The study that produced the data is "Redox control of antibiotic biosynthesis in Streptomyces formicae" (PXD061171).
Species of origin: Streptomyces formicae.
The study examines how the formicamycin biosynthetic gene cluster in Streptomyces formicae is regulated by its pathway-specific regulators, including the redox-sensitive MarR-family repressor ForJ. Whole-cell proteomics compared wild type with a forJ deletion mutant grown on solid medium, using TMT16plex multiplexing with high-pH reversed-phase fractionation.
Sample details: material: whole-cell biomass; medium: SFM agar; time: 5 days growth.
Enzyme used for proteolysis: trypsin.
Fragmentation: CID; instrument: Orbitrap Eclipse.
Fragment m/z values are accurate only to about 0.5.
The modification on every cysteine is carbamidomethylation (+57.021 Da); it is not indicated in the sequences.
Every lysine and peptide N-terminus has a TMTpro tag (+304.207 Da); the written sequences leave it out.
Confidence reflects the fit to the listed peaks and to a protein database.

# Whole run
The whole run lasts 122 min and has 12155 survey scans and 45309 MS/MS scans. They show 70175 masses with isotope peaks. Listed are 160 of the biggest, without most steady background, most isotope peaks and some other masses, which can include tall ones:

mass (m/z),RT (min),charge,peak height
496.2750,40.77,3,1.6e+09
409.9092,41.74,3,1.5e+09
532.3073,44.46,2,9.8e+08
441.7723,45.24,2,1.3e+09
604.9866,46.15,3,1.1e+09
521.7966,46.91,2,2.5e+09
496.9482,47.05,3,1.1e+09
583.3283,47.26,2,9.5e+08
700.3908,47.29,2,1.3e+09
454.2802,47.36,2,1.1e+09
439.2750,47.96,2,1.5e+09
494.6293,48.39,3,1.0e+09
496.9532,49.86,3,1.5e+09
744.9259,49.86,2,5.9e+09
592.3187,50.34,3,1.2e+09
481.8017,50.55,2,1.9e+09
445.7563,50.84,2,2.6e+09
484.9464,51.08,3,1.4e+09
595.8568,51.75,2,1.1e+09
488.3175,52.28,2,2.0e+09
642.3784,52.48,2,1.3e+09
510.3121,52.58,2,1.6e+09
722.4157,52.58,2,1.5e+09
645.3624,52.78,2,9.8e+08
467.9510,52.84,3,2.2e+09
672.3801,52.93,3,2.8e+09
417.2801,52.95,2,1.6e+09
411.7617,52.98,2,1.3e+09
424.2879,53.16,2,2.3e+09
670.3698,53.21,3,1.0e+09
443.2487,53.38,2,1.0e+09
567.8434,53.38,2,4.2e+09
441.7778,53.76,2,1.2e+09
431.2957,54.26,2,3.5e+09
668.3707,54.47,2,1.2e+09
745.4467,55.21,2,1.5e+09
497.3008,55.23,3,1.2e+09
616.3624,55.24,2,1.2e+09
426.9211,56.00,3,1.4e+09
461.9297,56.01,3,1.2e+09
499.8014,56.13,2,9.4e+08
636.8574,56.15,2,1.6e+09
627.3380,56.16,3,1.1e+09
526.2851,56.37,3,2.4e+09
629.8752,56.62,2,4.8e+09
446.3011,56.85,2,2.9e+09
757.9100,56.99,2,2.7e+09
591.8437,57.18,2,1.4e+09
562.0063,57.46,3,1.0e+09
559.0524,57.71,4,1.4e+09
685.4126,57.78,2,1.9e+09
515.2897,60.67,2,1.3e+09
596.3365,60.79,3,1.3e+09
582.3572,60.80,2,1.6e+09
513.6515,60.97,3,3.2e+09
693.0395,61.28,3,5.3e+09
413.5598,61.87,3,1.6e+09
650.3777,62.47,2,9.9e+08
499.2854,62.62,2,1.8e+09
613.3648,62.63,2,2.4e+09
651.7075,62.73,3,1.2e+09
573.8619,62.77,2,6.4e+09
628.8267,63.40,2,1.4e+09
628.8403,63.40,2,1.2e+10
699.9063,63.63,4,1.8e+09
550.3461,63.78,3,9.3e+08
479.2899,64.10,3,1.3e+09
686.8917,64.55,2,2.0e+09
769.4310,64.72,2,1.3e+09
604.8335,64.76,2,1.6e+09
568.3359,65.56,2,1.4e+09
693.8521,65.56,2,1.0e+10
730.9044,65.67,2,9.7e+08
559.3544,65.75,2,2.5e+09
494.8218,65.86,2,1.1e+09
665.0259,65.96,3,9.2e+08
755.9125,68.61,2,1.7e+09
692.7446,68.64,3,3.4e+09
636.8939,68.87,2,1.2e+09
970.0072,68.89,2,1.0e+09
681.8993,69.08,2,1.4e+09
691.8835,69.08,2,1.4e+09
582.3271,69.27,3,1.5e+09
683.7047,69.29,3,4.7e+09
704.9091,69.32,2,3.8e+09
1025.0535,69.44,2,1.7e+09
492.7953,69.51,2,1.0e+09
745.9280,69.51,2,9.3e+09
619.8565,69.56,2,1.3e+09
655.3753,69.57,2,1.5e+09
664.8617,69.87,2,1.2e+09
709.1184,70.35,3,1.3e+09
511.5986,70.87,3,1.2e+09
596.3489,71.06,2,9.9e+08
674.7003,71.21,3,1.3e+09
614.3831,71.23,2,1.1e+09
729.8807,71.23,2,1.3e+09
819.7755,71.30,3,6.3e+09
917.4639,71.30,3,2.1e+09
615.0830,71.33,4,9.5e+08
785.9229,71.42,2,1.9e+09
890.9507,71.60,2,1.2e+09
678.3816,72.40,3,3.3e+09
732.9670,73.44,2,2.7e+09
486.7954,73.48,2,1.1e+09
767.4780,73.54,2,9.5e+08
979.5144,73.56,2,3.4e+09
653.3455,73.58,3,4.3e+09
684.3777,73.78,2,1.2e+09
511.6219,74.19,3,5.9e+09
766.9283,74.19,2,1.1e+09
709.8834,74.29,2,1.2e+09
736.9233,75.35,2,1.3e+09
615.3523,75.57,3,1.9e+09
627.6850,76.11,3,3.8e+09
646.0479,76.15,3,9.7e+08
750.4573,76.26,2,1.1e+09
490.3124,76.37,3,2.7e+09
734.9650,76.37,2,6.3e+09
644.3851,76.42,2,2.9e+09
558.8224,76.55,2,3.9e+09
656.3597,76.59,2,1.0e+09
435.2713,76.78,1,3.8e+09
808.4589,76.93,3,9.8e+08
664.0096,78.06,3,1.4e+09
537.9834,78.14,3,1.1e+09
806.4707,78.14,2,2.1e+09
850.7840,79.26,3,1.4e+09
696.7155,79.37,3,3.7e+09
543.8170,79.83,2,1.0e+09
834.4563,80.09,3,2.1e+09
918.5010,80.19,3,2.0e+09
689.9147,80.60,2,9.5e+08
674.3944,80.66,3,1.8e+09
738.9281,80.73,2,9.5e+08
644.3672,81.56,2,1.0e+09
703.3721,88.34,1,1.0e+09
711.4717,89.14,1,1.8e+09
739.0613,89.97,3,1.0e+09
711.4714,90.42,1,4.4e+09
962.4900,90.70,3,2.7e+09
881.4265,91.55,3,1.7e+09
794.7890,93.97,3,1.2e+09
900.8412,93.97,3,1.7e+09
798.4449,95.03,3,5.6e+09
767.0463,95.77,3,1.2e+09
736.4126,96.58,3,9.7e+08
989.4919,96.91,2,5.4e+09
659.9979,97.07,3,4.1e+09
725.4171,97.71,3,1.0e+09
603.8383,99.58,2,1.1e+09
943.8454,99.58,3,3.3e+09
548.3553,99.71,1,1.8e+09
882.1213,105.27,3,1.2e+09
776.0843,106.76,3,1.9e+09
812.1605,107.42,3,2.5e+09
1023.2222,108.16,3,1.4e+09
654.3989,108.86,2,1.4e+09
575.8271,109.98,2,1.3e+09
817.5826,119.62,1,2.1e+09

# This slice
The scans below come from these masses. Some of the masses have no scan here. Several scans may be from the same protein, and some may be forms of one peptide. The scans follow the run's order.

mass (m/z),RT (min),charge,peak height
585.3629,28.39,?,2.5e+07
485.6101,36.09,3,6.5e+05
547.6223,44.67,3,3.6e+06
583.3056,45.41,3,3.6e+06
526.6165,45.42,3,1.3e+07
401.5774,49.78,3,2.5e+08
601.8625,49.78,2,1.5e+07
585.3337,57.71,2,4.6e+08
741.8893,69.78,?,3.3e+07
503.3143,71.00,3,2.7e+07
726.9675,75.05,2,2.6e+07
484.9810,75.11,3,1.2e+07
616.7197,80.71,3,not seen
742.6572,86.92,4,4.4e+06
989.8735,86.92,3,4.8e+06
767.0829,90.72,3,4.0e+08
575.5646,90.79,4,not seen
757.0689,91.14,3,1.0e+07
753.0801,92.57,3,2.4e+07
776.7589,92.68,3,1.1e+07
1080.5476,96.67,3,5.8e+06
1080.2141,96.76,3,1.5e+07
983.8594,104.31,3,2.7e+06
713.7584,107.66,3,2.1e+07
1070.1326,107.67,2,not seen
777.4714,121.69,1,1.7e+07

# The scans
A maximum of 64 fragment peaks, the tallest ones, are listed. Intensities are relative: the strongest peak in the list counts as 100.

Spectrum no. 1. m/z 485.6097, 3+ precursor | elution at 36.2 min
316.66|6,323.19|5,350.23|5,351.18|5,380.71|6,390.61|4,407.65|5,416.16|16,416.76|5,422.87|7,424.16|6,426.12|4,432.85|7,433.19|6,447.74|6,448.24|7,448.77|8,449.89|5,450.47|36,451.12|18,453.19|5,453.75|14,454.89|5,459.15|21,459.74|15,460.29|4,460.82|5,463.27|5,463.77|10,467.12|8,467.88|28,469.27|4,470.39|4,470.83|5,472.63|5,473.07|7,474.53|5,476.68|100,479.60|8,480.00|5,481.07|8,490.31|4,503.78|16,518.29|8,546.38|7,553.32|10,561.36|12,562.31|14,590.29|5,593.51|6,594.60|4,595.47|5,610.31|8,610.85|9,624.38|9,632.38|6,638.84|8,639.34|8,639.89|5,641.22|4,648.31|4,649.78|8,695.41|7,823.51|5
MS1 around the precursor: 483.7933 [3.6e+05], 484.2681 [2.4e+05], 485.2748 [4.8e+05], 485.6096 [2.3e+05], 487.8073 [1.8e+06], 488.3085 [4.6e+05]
Assignment: GQAAQAAHLQR 85%; alternatively another sequence or form 15%
Protein: Homogentisate 1,2-dioxygenase (hmgA, A0A291Q4I3)
Peak annotations: b6^2 or y3 = 416.16, y8^2 = 447.74, b2 = 490.31, y4 = 553.32, b3 = 561.36, y5 = 624.38, b4 = 632.38, y6 = 695.41, y7 = 823.51

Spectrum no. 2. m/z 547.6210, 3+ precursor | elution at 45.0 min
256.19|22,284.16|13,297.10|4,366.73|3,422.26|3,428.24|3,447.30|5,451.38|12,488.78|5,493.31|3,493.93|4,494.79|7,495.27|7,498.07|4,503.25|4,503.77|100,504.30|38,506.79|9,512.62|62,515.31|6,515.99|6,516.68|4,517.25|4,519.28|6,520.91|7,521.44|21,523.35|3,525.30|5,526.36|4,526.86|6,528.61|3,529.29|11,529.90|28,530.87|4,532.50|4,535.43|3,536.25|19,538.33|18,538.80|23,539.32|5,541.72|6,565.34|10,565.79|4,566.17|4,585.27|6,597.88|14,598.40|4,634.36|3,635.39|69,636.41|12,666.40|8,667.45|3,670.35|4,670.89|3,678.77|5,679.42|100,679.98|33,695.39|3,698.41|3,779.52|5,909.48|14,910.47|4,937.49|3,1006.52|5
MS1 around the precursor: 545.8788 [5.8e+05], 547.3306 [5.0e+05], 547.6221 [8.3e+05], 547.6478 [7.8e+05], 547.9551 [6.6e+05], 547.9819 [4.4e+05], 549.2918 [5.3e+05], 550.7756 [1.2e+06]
Assignment: ACVPPGGISGEHR 98%
Protein: Cupin type-2 domain-containing protein (KY5_0703, A0A291Q1W4)
Peak annotations: y10^2 = 503.77, b8^2 = 529.29, b2 = 536.25, y5 = 585.27, b3 = 635.39, b3 M+1 = 636.41, y6 = 698.41, y9 = 909.48, y9 M+1 = 910.47, y10 = 1006.52

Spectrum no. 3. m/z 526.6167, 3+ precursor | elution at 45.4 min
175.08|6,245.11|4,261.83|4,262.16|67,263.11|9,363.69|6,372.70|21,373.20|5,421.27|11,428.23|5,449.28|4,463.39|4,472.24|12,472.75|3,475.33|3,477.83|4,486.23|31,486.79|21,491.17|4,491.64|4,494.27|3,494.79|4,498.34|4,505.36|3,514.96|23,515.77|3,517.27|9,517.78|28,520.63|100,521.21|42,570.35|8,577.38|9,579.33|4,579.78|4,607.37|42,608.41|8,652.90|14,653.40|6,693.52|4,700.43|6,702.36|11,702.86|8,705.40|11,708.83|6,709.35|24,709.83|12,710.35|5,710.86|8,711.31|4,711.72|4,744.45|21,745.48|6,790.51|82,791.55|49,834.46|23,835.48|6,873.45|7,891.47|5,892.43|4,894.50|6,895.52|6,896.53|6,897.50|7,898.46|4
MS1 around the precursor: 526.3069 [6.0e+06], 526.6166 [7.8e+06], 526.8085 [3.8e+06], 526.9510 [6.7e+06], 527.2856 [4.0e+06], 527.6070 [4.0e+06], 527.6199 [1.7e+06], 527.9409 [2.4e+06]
Assignment: SGAGQEHSVFVR 99%
Protein: Cupin type-2 domain-containing protein (KY5_0703, A0A291Q1W4)
Peak annotations: y1 = 175.08, y6^2 = 372.70, y3 = 421.27, b2 = 449.28, b7^2 = 486.23, prec-H2O^3 = 520.63, b4 = 577.38, b9^2 = 579.33, y5 = 607.37, y5 M+1 = 608.41, b10^2 = 652.90, b11^2 = 702.36, b5 = 705.40, y6 = 744.45, y6 M+1 = 745.48, b6 = 834.46, b6 M+1 = 835.48, y7 = 873.45

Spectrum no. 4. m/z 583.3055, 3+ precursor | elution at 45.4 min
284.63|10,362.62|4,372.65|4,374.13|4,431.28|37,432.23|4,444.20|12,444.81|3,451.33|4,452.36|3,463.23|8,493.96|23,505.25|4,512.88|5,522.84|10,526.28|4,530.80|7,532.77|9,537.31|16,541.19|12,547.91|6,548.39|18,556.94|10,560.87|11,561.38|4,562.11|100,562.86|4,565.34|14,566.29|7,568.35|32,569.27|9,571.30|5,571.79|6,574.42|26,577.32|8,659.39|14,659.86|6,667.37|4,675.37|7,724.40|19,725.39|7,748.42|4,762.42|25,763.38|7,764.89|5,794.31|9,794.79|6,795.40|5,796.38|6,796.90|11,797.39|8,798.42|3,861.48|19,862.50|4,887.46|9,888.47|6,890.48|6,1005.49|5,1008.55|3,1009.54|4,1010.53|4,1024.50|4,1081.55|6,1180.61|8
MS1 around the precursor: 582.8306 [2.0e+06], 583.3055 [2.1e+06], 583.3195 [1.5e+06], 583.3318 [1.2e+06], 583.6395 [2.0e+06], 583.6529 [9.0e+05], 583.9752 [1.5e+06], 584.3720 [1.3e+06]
Assignment: GTPSDVYGVHGAAGR 99%
Protein: Cupin type-2 domain-containing protein (KY5_0703, A0A291Q1W4)
Peak annotations: y6^2 = 284.63, y4 = 374.13, y5 = 431.28, y5 M+1 = 432.23, y9^2 = 444.20, y10^2 = 493.96, b7^2 = 512.88, b8-H2O^2 or b8-NH3^2 = 532.77, b8^2 = 541.19, y6 = 568.35, y6 M+1 = 569.27, b10^2 = 659.39, y7 = 667.37, y8 = 724.40, y8 M+1 = 725.39, b5 = 762.42, b5 M+1 = 763.38, b6 = 861.48, b6 M+1 = 862.50, y9 = 887.46, y9 M+1 = 888.47, b7 = 1024.50, b8 = 1081.55, b9 = 1180.61

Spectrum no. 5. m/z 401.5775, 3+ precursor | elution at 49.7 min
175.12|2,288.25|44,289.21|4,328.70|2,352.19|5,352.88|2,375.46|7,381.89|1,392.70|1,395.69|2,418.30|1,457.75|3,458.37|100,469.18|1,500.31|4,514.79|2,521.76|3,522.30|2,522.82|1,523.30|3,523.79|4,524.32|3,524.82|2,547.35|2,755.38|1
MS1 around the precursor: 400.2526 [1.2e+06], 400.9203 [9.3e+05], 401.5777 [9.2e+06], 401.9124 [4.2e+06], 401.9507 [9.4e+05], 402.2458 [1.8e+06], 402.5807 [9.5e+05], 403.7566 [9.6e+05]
Assignment: LERPDLR 99%
Protein: NADH-quinone oxidoreductase subunit J (KY5_4716, A0A291QE30)
Peak annotations: y1 = 175.12, y2 = 288.25, y5^2 = 328.70, b3^2 = 352.19, b1 = 418.30, b5^2 = 458.37, y4 = 500.31, b6^2 = 514.79, b2 = 547.35

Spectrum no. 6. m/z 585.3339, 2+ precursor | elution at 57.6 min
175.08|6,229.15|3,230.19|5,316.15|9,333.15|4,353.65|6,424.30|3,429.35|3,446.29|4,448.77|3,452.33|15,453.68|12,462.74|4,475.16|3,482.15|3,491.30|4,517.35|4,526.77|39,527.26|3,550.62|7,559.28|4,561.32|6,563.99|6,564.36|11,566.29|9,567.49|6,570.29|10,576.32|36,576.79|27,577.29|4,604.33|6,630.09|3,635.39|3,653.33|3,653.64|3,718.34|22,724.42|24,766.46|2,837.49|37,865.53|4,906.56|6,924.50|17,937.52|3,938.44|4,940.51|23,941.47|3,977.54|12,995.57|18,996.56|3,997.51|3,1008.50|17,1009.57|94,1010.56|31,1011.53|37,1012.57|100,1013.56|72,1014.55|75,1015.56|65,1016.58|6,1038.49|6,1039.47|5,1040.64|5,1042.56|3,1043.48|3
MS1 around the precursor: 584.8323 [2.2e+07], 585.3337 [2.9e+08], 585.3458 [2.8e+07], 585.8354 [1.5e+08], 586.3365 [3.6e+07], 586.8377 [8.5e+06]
Assignment: FNSALSAR 99%
Protein: Transcriptional regulator, MarR family (KY5_5098c, A0A291QF24)
Peak annotations: y1 = 175.08, y2-NH3 = 229.15, y3-NH3 = 316.15, y3 = 333.15, a1 = 424.30, y4-NH3 = 429.35, y4 = 446.29, b1 = 452.33, y5 = 517.35, b2 = 566.29, prec-H2O^2 = 576.32, y6 = 604.33, b3-H2O = 635.39, b3 = 653.33, y7 = 718.34, b4 = 724.42, b5 = 837.49, b6-H2O = 906.56, b6 = 924.50, b7-H2O = 977.54, b7 = 995.57, b7 M+1 = 996.56

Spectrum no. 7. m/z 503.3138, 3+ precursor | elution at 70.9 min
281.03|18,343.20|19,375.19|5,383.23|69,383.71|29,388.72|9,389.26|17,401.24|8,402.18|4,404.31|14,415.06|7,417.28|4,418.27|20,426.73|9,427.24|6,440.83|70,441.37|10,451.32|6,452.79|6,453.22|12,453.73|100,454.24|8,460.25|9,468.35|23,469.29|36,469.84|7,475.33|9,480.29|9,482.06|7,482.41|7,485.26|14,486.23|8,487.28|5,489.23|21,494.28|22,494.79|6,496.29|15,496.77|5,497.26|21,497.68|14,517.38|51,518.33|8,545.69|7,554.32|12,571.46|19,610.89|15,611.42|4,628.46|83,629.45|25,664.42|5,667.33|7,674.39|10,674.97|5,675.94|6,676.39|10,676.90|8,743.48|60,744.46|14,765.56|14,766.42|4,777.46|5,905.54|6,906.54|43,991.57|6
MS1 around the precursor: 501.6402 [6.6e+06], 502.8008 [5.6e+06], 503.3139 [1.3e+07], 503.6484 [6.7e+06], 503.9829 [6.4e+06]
Assignment: IVPEHGGLLLR 99%
Protein: Homogentisate 1,2-dioxygenase (hmgA, A0A291Q4I3)
Peak annotations: y7^2 = 383.23, y3 = 401.24, b1 = 418.27, b5^2 = 440.83, b6-H2O^2 = 460.25, b6^2 = 469.29, y9^2 or y4-H2O = 496.29, b2 = 517.38, b2 M+1 = 518.33, b8^2 = 554.32, y5 = 571.46, b9^2 = 610.89, y6 = 628.46, y6 M+1 = 629.45, b4 = 743.48, b4 M+1 = 744.46, y7 = 765.56, y7 M+1 = 766.42, y9 = 991.57

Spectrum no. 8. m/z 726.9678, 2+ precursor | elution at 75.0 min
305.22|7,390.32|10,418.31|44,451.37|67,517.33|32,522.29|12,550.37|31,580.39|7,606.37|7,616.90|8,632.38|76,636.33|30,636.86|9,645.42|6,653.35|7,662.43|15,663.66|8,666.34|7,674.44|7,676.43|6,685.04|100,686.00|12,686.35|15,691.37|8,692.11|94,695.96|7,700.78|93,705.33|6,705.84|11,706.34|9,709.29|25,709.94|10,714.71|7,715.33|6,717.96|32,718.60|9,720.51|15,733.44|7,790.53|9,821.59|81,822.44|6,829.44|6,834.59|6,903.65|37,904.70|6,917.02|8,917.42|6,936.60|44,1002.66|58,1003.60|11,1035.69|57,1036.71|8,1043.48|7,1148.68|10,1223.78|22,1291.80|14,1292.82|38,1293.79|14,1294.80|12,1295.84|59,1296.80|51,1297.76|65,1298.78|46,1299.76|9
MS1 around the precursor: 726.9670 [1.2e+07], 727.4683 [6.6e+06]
Assignment: LVDTGLVK 99%
Protein: Transcriptional regulator, MarR family (KY5_5098c, A0A291QF24)
Peak annotations: a1 = 390.32, b1 = 418.31, y1 = 451.37, b2 = 517.33, y2 = 550.37, b3 = 632.38, y3-H2O = 645.42, b4-H2O = 715.33, prec-H2O^2 = 717.96, y4 = 720.51, b4 = 733.44, b5 = 790.53, y5 = 821.59, y5 M+1 = 822.44, b6 = 903.65, b6 M+1 = 904.70, y6 = 936.60, b7 = 1002.66, b7 M+1 = 1003.60, y7 = 1035.69, y7 M+1 = 1036.71

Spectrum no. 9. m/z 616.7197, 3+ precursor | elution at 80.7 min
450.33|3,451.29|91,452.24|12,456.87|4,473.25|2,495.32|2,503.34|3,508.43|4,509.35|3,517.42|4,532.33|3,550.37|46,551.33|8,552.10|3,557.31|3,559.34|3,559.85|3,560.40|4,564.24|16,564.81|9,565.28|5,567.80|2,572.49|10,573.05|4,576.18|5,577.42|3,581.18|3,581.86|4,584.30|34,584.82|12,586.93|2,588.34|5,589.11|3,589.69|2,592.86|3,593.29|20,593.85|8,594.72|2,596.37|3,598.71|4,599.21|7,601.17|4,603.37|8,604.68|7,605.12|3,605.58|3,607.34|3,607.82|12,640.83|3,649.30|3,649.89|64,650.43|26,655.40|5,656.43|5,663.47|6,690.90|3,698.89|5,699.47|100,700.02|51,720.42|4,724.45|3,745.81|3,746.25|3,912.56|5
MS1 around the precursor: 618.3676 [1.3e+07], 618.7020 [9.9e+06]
Against scan 8, the neutral mass is about 395.22 Da heavier. Shared peaks include scan 8's y1, y2 and y4. Moved by the same mass: that scan's b2 to 912.56 (b6 here).
Assignment: QVAPLVDTGLVK 99%
Protein: Transcriptional regulator, MarR family (KY5_5098c, A0A291QF24)
Peak annotations: y1 = 451.29, y1 M+1 = 452.24, y2 = 550.37, y2 M+1 = 551.33, b8^2 = 564.81, b9-H2O^2 = 584.30, b9^2 = 593.29, b3 = 603.37, b10^2 = 649.89, y3 = 663.47, b11^2 = 699.47, y4 = 720.42, b6 = 912.56

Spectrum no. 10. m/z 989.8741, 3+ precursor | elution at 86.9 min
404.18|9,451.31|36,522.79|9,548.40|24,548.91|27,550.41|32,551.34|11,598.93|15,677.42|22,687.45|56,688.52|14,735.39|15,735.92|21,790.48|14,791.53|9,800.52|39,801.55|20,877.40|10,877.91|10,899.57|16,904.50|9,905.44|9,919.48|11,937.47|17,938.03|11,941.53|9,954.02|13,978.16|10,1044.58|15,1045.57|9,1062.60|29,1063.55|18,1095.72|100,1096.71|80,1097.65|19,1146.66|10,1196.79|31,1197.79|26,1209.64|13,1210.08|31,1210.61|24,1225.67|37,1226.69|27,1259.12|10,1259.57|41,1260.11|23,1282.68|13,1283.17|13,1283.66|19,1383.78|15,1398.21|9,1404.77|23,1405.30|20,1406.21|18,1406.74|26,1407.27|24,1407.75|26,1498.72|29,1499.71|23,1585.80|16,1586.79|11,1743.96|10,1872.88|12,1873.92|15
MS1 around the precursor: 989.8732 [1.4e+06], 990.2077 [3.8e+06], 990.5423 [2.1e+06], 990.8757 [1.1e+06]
Assignment: VASDINSAYGTDSWTPVVLHVK 99%
Protein: Alpha,alpha-trehalose-phosphate synthase [UDP-forming] (KY5_3675, A0A291QB44)
Peak annotations: b1 = 404.18, y1 = 451.31, y7^2 = 548.40, y2 = 550.41, y2 M+1 = 551.34, y8^2 = 598.93, b4 = 677.42, y3 = 687.45, y3 M+1 = 688.52, b5 = 790.48, b5 M+1 = 791.53, y4 = 800.52, y4 M+1 = 801.55, b14-H2O^2 = 877.40, y5 = 899.57, b6 = 904.50, y14^2 = 954.02, b8-H2O = 1044.58, b8 = 1062.60, b8 M+1 = 1063.55, y7 = 1095.72, y7 M+1 = 1096.71, y8 = 1196.79, y8 M+1 = 1197.79, b20^2 = 1210.08, b9 = 1225.67, b9 M+1 = 1226.69, b21^2 = 1259.57, y21^2 = 1283.17, b11 = 1383.78, b12 = 1498.72, b12 M+1 = 1499.71, b13 = 1585.80, b13 M+1 = 1586.79, b15 = 1872.88, b15 M+1 = 1873.92

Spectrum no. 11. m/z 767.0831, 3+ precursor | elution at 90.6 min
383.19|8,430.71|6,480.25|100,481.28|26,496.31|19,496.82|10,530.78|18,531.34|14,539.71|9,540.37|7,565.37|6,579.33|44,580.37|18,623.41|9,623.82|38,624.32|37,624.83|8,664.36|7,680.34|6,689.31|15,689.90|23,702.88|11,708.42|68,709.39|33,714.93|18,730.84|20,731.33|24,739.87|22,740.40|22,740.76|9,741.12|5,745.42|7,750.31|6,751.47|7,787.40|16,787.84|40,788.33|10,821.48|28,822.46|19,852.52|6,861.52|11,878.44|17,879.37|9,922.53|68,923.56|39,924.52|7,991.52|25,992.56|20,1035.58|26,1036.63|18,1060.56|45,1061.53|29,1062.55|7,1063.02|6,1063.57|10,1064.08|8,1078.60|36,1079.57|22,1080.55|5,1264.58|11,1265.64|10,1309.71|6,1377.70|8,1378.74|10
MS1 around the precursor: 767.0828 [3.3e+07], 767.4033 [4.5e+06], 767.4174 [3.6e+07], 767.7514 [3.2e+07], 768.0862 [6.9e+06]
Assignment: NTGSVDLSWLTLEVPAHR 99%
Protein: Cupin type-2 domain-containing protein (KY5_0703, A0A291Q1W4)
Peak annotations: y3 = 383.19, y4 = 480.25, y4 M+1 = 481.28, b7^2 = 496.31, y5 = 579.33, y5 M+1 = 580.37, b9-H2O^2 = 623.82, b4 = 664.36, b10-H2O^2 = 680.34, b10^2 = 689.31, y6 = 708.42, y6 M+1 = 709.39, b11^2 = 739.87, b5-H2O = 745.42, b12-H2O^2 = 787.40, y7 = 821.48, y7 M+1 = 822.46, b6 = 878.44, b6 M+1 = 879.37, y8 = 922.53, y8 M+1 = 923.56, b7 = 991.52, b7 M+1 = 992.56, y9 = 1035.58, y9 M+1 = 1036.63, b8-H2O = 1060.56, b17^2 = 1063.57, b8 = 1078.60, b8 M+1 = 1079.57, b9 = 1264.58, b9 M+1 = 1265.64, b10 = 1377.70

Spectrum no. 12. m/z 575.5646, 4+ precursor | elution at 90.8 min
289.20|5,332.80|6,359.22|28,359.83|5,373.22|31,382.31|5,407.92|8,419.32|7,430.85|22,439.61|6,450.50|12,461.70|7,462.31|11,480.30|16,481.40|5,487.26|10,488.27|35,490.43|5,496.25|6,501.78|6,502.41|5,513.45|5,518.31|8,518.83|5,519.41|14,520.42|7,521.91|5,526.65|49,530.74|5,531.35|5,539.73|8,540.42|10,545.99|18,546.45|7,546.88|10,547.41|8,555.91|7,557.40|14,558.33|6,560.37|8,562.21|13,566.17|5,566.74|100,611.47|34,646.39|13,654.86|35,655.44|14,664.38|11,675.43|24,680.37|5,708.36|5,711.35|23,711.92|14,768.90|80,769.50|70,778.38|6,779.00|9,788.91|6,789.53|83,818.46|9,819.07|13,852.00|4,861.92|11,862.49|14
Same neutral mass as scan 11, in a different charge state and at about the same time. Shared peaks include scan 11's b4, y4 and y6.
Assignment: NTGSVDLSWLTLEVPAHR 99%
Protein: Cupin type-2 domain-containing protein (KY5_0703, A0A291Q1W4)
Peak annotations: b1 = 419.32, y4 = 480.30, y4 M+1 = 481.40, y9^2 = 518.31, y5-NH3 = 562.21, y10^2 = 611.47, y11^2 = 654.86, b4 = 664.38, y6 = 708.36, y12^2 = 711.35, y13^2 = 768.90, y14^2 = 818.46, y15^2 = 861.92

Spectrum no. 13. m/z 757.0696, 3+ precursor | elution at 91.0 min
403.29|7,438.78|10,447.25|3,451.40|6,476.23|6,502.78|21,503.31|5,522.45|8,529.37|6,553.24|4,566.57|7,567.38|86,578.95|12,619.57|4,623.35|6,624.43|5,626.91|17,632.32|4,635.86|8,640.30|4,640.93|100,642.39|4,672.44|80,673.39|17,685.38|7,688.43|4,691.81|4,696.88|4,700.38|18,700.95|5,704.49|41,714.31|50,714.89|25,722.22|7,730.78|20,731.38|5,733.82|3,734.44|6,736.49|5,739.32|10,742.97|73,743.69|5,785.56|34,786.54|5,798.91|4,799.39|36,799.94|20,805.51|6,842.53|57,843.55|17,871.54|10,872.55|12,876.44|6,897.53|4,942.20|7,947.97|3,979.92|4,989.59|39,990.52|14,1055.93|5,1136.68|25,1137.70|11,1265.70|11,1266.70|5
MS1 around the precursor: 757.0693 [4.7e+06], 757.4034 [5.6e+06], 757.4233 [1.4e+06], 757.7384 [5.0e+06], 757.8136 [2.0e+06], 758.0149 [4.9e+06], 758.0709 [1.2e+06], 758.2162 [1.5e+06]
Assignment: SHFEAQEFFGLPVTSLR 99%
Protein: NG,NG-dimethylarginine dimethylaminohydrolase 1 (KY5_4570, A0A291QDC9)
Peak annotations: b4^2 = 403.29, b5^2 = 438.78, y4 = 476.23, b6^2 = 502.78, b2 = 529.37, b7^2 = 567.38, y16^3 = 626.91, b8^2 = 640.93, y6 = 672.44, y6 M+1 = 673.39, b9^2 = 714.31, b10^2 = 742.97, y7 = 785.56, y7 M+1 = 786.54, b11^2 = 799.39, b4 = 805.51, y8 = 842.53, y8 M+1 = 843.55, b5 = 876.44, b13^2 = 897.53, b14^2 = 947.97, y9 = 989.59, y9 M+1 = 990.52, y10 = 1136.68, y10 M+1 = 1137.70, y11 = 1265.70, y11 M+1 = 1266.70

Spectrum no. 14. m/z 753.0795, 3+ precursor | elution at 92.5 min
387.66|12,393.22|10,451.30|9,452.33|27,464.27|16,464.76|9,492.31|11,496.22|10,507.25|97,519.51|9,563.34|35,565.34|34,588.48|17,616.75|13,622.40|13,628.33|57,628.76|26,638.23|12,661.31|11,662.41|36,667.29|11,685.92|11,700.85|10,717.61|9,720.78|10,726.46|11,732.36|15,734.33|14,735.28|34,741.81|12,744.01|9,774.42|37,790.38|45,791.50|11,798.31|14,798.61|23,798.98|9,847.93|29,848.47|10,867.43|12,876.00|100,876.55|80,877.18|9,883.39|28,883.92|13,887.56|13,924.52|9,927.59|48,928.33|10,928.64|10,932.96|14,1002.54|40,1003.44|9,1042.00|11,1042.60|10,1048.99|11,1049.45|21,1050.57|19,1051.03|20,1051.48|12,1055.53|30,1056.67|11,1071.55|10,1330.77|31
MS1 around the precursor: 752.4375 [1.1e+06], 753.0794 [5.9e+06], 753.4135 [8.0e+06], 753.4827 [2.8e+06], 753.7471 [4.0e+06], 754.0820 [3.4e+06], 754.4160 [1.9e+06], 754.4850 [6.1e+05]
Assignment: SDPGLLDSLQHQVAVFAR 99%
Protein: Transcriptional regulator, MarR family (KY5_5098c, A0A291QF24)
Peak annotations: y3 = 393.22, y8^2 = 464.27, y4 = 492.31, b2 = 507.25, y5 = 563.34, y11^2 = 628.33, b4 = 661.31, y6 = 662.41, y12^2 = 685.92, b11^2 = 734.33, b5 = 774.42, y7 = 790.38, y7 M+1 = 791.50, b12^2 = 798.61, b13^2 = 847.93, y16^2 = 876.00, b14^2 = 883.39, b6 = 887.56, y8 = 927.59, b15^2 = 932.96, b7 = 1002.54, b7 M+1 = 1003.44, b17^2 = 1042.00, y9 = 1055.53, y9 M+1 = 1056.67, b8-H2O = 1071.55, b10 = 1330.77

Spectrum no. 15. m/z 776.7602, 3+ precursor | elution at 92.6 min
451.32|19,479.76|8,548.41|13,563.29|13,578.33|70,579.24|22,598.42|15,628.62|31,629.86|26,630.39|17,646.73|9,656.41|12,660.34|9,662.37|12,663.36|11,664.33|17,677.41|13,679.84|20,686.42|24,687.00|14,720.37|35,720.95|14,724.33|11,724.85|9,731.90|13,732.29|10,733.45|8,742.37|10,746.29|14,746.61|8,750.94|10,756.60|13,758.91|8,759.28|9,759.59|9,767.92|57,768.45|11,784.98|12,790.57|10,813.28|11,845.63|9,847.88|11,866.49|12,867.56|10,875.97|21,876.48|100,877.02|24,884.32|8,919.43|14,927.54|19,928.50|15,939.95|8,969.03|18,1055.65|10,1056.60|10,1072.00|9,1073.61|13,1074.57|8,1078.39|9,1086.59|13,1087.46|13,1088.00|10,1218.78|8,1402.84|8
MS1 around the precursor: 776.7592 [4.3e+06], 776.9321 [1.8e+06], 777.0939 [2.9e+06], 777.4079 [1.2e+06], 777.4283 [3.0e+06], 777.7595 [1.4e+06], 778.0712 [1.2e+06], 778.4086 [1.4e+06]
Compared with scan 14, this peptide measures about 71.04 Da heavier. The peaks in common include that scan's y5, y6, y7, y8, y11^2 and y16^2. Shifted by that mass: scan 14's b2 to 578.33 (b3 here), b4 to 732.29 (b5 here), b5 to 845.63 (b6 here), b7 to 1073.61 (b8 here).
Assignment: ASDPGLLDSLQHQVAVFAR 99%
Protein: Transcriptional regulator, MarR family (KY5_5098c, A0A291QF24)
Peak annotations: y5 = 563.29, b3 = 578.33, b3 M+1 = 579.24, y11^2 = 628.62, y6 = 662.37, b5 = 732.29, y13^2 = 742.37, y7 = 790.57, b6 = 845.63, y16^2 = 876.48, y8 = 927.54, y9 or b8-H2O = 1055.65, b8 = 1073.61, b8 M+1 = 1074.57

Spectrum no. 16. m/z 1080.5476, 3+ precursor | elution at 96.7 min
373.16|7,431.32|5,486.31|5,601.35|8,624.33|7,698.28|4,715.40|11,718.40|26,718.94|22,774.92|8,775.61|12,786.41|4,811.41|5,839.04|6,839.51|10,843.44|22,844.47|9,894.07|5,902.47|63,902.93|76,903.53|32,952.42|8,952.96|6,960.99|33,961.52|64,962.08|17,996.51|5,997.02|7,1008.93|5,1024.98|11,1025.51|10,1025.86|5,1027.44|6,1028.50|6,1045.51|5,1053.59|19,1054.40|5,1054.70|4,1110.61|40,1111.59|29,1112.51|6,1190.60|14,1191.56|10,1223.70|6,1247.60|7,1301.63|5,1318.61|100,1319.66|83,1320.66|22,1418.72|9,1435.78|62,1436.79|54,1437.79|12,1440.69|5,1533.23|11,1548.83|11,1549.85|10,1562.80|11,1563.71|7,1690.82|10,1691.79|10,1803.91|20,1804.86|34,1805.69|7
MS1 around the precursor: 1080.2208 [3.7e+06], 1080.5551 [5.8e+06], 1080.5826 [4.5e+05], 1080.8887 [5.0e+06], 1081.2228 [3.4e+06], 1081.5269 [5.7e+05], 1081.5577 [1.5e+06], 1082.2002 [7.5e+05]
Assignment: GYVCENYGAPFQLPDLGPIGANGLANAR selected as M+1 98%
Protein: Homogentisate 1,2-dioxygenase (hmgA, A0A291Q4I3)
Peak annotations: y4 = 431.32, y6 = 601.35, b3 = 624.33, y7-NH3 = 698.28, y7 = 715.40, y15^2 = 718.40, y16^2 = 774.92, y8 = 786.41, y17^2 = 839.04, y9 = 843.44, y9 M+1 = 844.47, b13^2 = 902.47, y19^2 = 960.99, y20^2 = 997.02, y21^2 = 1024.98, b6 = 1027.44, y11 = 1053.59, y11 M+1 = 1054.40, y12 = 1110.61, y12 M+1 = 1111.59, b7 = 1190.60, b7 M+1 = 1191.56, y13 = 1223.70, b8 = 1247.60, b9-NH3 = 1301.63, b9 = 1318.61, y15-NH3 = 1418.72, y15 = 1435.78, y15 M+1 = 1436.79, b25^2 = 1440.69, b27^2 = 1533.23, y16 = 1548.83, y16 M+1 = 1549.85, b11 = 1562.80, b11 M+1 = 1563.71, b12 = 1690.82, b12 M+1 = 1691.79, b13 = 1803.91

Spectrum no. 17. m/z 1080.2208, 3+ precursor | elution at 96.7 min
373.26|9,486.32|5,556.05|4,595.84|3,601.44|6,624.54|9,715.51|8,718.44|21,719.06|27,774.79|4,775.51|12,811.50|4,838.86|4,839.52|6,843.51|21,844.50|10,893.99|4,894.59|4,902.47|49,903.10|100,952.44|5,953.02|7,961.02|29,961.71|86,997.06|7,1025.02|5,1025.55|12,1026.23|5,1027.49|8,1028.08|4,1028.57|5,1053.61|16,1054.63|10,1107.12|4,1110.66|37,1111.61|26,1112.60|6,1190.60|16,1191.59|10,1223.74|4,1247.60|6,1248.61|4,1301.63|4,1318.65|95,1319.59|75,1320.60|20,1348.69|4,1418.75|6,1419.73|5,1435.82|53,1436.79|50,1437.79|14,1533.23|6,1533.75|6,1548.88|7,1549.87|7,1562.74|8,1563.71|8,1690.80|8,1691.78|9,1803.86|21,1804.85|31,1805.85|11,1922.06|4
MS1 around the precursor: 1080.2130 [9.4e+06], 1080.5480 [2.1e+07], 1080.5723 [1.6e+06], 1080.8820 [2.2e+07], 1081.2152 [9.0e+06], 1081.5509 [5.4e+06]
Assignment: GYVCENYGAPFQLPDLGPIGANGLANAR 90%
Protein: Homogentisate 1,2-dioxygenase (hmgA, A0A291Q4I3)
Peak annotations: y12^2 = 556.05, b7^2 = 595.84, y6 = 601.44, b3 or b8^2 = 624.54, y7 = 715.51, y15^2 = 718.44, y17^2 = 838.86, y9 = 843.51, y9 M+1 = 844.50, b13^2 = 902.47, y19^2 = 961.02, y21^2 = 1025.55, b6 = 1027.49, y11 = 1053.61, y11 M+1 = 1054.63, y12 = 1110.66, y12 M+1 = 1111.61, b7 = 1190.60, b7 M+1 = 1191.59, y13 = 1223.74, b8 = 1247.60, b8 M+1 = 1248.61, b9-NH3 = 1301.63, b9 = 1318.65, b9 M+1 = 1319.59, y15-NH3 = 1418.75, y15-NH3 M+1 = 1419.73, y15 = 1435.82, y15 M+1 = 1436.79, y16 = 1548.88, y16 M+1 = 1549.87, b11 = 1562.74, b11 M+1 = 1563.71, b12 = 1690.80, b12 M+1 = 1691.78, b13 = 1803.86

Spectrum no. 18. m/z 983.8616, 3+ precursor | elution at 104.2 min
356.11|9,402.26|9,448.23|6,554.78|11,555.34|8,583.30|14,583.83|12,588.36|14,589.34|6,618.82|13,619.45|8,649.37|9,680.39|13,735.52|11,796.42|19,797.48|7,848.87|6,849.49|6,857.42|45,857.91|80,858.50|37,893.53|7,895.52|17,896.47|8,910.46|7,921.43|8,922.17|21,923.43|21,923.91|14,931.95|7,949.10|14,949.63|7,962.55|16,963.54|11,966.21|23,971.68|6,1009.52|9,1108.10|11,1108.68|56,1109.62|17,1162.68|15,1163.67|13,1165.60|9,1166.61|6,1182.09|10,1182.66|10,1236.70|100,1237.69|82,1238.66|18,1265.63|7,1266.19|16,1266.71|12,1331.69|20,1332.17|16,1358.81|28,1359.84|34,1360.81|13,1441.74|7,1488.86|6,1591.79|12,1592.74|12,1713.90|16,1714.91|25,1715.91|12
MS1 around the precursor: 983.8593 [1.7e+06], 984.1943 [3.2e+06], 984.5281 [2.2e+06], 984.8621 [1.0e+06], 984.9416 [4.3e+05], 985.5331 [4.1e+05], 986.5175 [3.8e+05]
Assignment: TDGAFVNVGAPEEPVSLNLFSVIGGR 99%
Protein: alcohol dehydrogenase (NADP(+)) (KY5_5087c, A0A291QF92)
Peak annotations: y4 = 402.26, b6^2 = 448.23, b8^2 = 554.78, b9^2 = 583.30, y6 = 588.36, y6 M+1 = 589.34, b10^2 = 618.82, b4 = 649.37, y13^2 = 680.39, y7 = 735.52, b5 or b13^2 = 796.42, y16^2 = 857.91, b6 = 895.52, b6 M+1 = 896.47, y18^2 = 921.43, y9 = 962.55, y9 M+1 = 963.54, b7 = 1009.52, b19^2 = 1108.10, y11 = 1162.68, y11 M+1 = 1163.67, b9 = 1165.60, b9 M+1 = 1166.61, b20^2 = 1182.09, b10 = 1236.70, b10 M+1 = 1237.69, b22-H2O^2 = 1265.63, b23^2 = 1331.69, y13 = 1358.81, b24^2 = 1359.84, b13 = 1591.79, b13 M+1 = 1592.74, y16 = 1713.90

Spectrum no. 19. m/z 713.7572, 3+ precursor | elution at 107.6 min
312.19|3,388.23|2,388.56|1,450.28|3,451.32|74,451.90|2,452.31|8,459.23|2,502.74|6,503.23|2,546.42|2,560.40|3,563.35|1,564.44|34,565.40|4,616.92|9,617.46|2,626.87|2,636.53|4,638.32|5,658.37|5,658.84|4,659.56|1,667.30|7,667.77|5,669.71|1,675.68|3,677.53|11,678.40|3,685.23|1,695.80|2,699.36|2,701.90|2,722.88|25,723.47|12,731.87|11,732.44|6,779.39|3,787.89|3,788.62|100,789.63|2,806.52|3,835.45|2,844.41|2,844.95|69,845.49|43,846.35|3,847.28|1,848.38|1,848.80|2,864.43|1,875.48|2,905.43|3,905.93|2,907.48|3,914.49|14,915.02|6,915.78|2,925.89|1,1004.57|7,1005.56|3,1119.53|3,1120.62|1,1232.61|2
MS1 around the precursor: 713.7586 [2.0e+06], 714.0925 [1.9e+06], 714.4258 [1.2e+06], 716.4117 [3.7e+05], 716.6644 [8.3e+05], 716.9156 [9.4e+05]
Assignment: GFEPIGVDLTELLK 99%
Protein: NG,NG-dimethylarginine dimethylaminohydrolase 1 (KY5_4570, A0A291QDC9)
Peak annotations: y1 = 451.32, b7^2 = 502.74, b8^2 = 560.40, y2 = 564.44, y2 M+1 = 565.40, b9^2 = 616.92, b3 = 638.32, b10-H2O^2 = 658.37, b10^2 = 667.30, y3 = 677.53, y3 M+1 = 678.40, b11-H2O^2 = 722.88, b11^2 = 731.87, b12-H2O^2 = 779.39, b12^2 = 788.62, y4 = 806.52, b13^2 = 844.95, b6 = 905.43, y5 = 907.48, b7 = 1004.57, b7 M+1 = 1005.56, b8 = 1119.53, b8 M+1 = 1120.62, b9 = 1232.61

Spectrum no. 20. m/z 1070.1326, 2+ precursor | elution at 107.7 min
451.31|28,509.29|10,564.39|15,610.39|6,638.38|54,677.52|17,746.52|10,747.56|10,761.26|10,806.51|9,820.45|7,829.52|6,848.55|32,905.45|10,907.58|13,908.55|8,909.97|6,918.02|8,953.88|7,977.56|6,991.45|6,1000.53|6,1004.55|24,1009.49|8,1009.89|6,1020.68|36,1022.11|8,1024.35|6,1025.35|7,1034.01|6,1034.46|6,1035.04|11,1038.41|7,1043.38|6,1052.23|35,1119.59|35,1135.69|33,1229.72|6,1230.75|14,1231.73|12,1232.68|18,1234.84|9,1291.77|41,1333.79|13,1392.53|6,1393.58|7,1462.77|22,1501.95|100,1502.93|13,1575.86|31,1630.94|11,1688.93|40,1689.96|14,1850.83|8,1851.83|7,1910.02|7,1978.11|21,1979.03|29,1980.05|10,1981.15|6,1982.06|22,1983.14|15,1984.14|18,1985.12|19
The same neutral mass as scan 19, at another charge and at about the same time. Recurring here: scan 19's b7, b8, b9, y1, y2, y3, y4 and y5.
Assignment: GFEPIGVDLTELLK 99%
Protein: NG,NG-dimethylarginine dimethylaminohydrolase 1 (KY5_4570, A0A291QDC9)
Peak annotations: y1 = 451.31, b2 = 509.29, y2 = 564.39, a3 = 610.39, b3 = 638.38, y3 = 677.52, y4 = 806.51, a5 = 820.45, b5 = 848.55, b6 = 905.45, y5 = 907.58, y5 M+1 = 908.55, b7 = 1004.55, y6 = 1020.68, b8 = 1119.59, y7 = 1135.69, b9 = 1232.68, y8 = 1234.84, y9 = 1291.77, b10 = 1333.79, b11 = 1462.77, y11 = 1501.95, y11 M+1 = 1502.93, b12 = 1575.86, y12 = 1630.94, b13 = 1688.93, b13 M+1 = 1689.96

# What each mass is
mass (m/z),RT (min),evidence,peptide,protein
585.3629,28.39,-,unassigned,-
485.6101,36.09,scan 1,GQAAQAAHLQR,hmgA
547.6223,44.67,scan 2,ACVPPGGISGEHR,Cupin type-2 domain-containing protein (A0A291Q1W4)
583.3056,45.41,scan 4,GTPSDVYGVHGAAGR,Cupin type-2 domain-containing protein (A0A291Q1W4)
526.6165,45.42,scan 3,SGAGQEHSVFVR,Cupin type-2 domain-containing protein (A0A291Q1W4)
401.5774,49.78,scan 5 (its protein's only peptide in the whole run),LERPDLR,NADH-quinone oxidoreductase subunit J (A0A291QE30) (rests on one peptide)
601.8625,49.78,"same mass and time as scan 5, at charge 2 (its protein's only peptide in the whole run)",LERPDLR,NADH-quinone oxidoreductase subunit J (A0A291QE30) (rests on one peptide)
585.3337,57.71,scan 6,FNSALSAR,"Transcriptional regulator, MarR family (A0A291QF24)"
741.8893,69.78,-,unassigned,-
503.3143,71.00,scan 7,IVPEHGGLLLR,hmgA
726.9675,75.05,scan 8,LVDTGLVK,"Transcriptional regulator, MarR family (A0A291QF24)"
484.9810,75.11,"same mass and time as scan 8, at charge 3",LVDTGLVK,"Transcriptional regulator, MarR family (A0A291QF24)"
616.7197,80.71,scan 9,QVAPLVDTGLVK,"Transcriptional regulator, MarR family (A0A291QF24)"
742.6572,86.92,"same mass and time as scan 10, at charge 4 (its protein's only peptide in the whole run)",VASDINSAYGTDSWTPVVLHVK,"Alpha,alpha-trehalose-phosphate synthase [UDP-forming] (A0A291QB44) (rests on one peptide)"
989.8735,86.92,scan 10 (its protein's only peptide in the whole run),VASDINSAYGTDSWTPVVLHVK,"Alpha,alpha-trehalose-phosphate synthase [UDP-forming] (A0A291QB44) (rests on one peptide)"
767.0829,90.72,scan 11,NTGSVDLSWLTLEVPAHR,Cupin type-2 domain-containing protein (A0A291Q1W4)
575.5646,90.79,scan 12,NTGSVDLSWLTLEVPAHR,Cupin type-2 domain-containing protein (A0A291Q1W4)
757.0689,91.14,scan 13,SHFEAQEFFGLPVTSLR,"NG,NG-dimethylarginine dimethylaminohydrolase 1 (A0A291QDC9)"
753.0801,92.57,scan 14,SDPGLLDSLQHQVAVFAR,"Transcriptional regulator, MarR family (A0A291QF24)"
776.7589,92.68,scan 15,ASDPGLLDSLQHQVAVFAR,"Transcriptional regulator, MarR family (A0A291QF24)"
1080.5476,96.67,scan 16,GYVCENYGAPFQLPDLGPIGANGLANAR selected as M+1,hmgA
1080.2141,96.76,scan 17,GYVCENYGAPFQLPDLGPIGANGLANAR,hmgA
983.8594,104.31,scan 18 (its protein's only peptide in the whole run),TDGAFVNVGAPEEPVSLNLFSVIGGR,alcohol dehydrogenase (NADP(+)) (A0A291QF92) (rests on one peptide)
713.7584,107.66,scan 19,GFEPIGVDLTELLK,"NG,NG-dimethylarginine dimethylaminohydrolase 1 (A0A291QDC9)"
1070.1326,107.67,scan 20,GFEPIGVDLTELLK,"NG,NG-dimethylarginine dimethylaminohydrolase 1 (A0A291QDC9)"
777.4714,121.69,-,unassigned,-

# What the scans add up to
- Scans 1, 7, 16 and 17: 3 peptides of Homogentisate 1,2-dioxygenase (hmgA, A0A291Q4I3). These scans cover residues 164-174, 207-234 and 416-426 of its 441 residues.
- Scans 2, 3, 4, 11 and 12: 4 peptides of Cupin type-2 domain-containing protein (KY5_0703, A0A291Q1W4). These scans cover residues 11-25, 47-59, 103-120 and 184-195 of its 256 residues.
- Scans 6, 8, 9, 14 and 15: 5 peptides of Transcriptional regulator, MarR family (KY5_5098c, A0A291QF24). These scans cover residues 10-28, 81-92 and 148-155 of its 172 residues.
- Scans 13, 19 and 20: 2 peptides of NG,NG-dimethylarginine dimethylaminohydrolase 1 (KY5_4570, A0A291QDC9). These scans cover residues 154-170 and 252-265 of its 279 residues.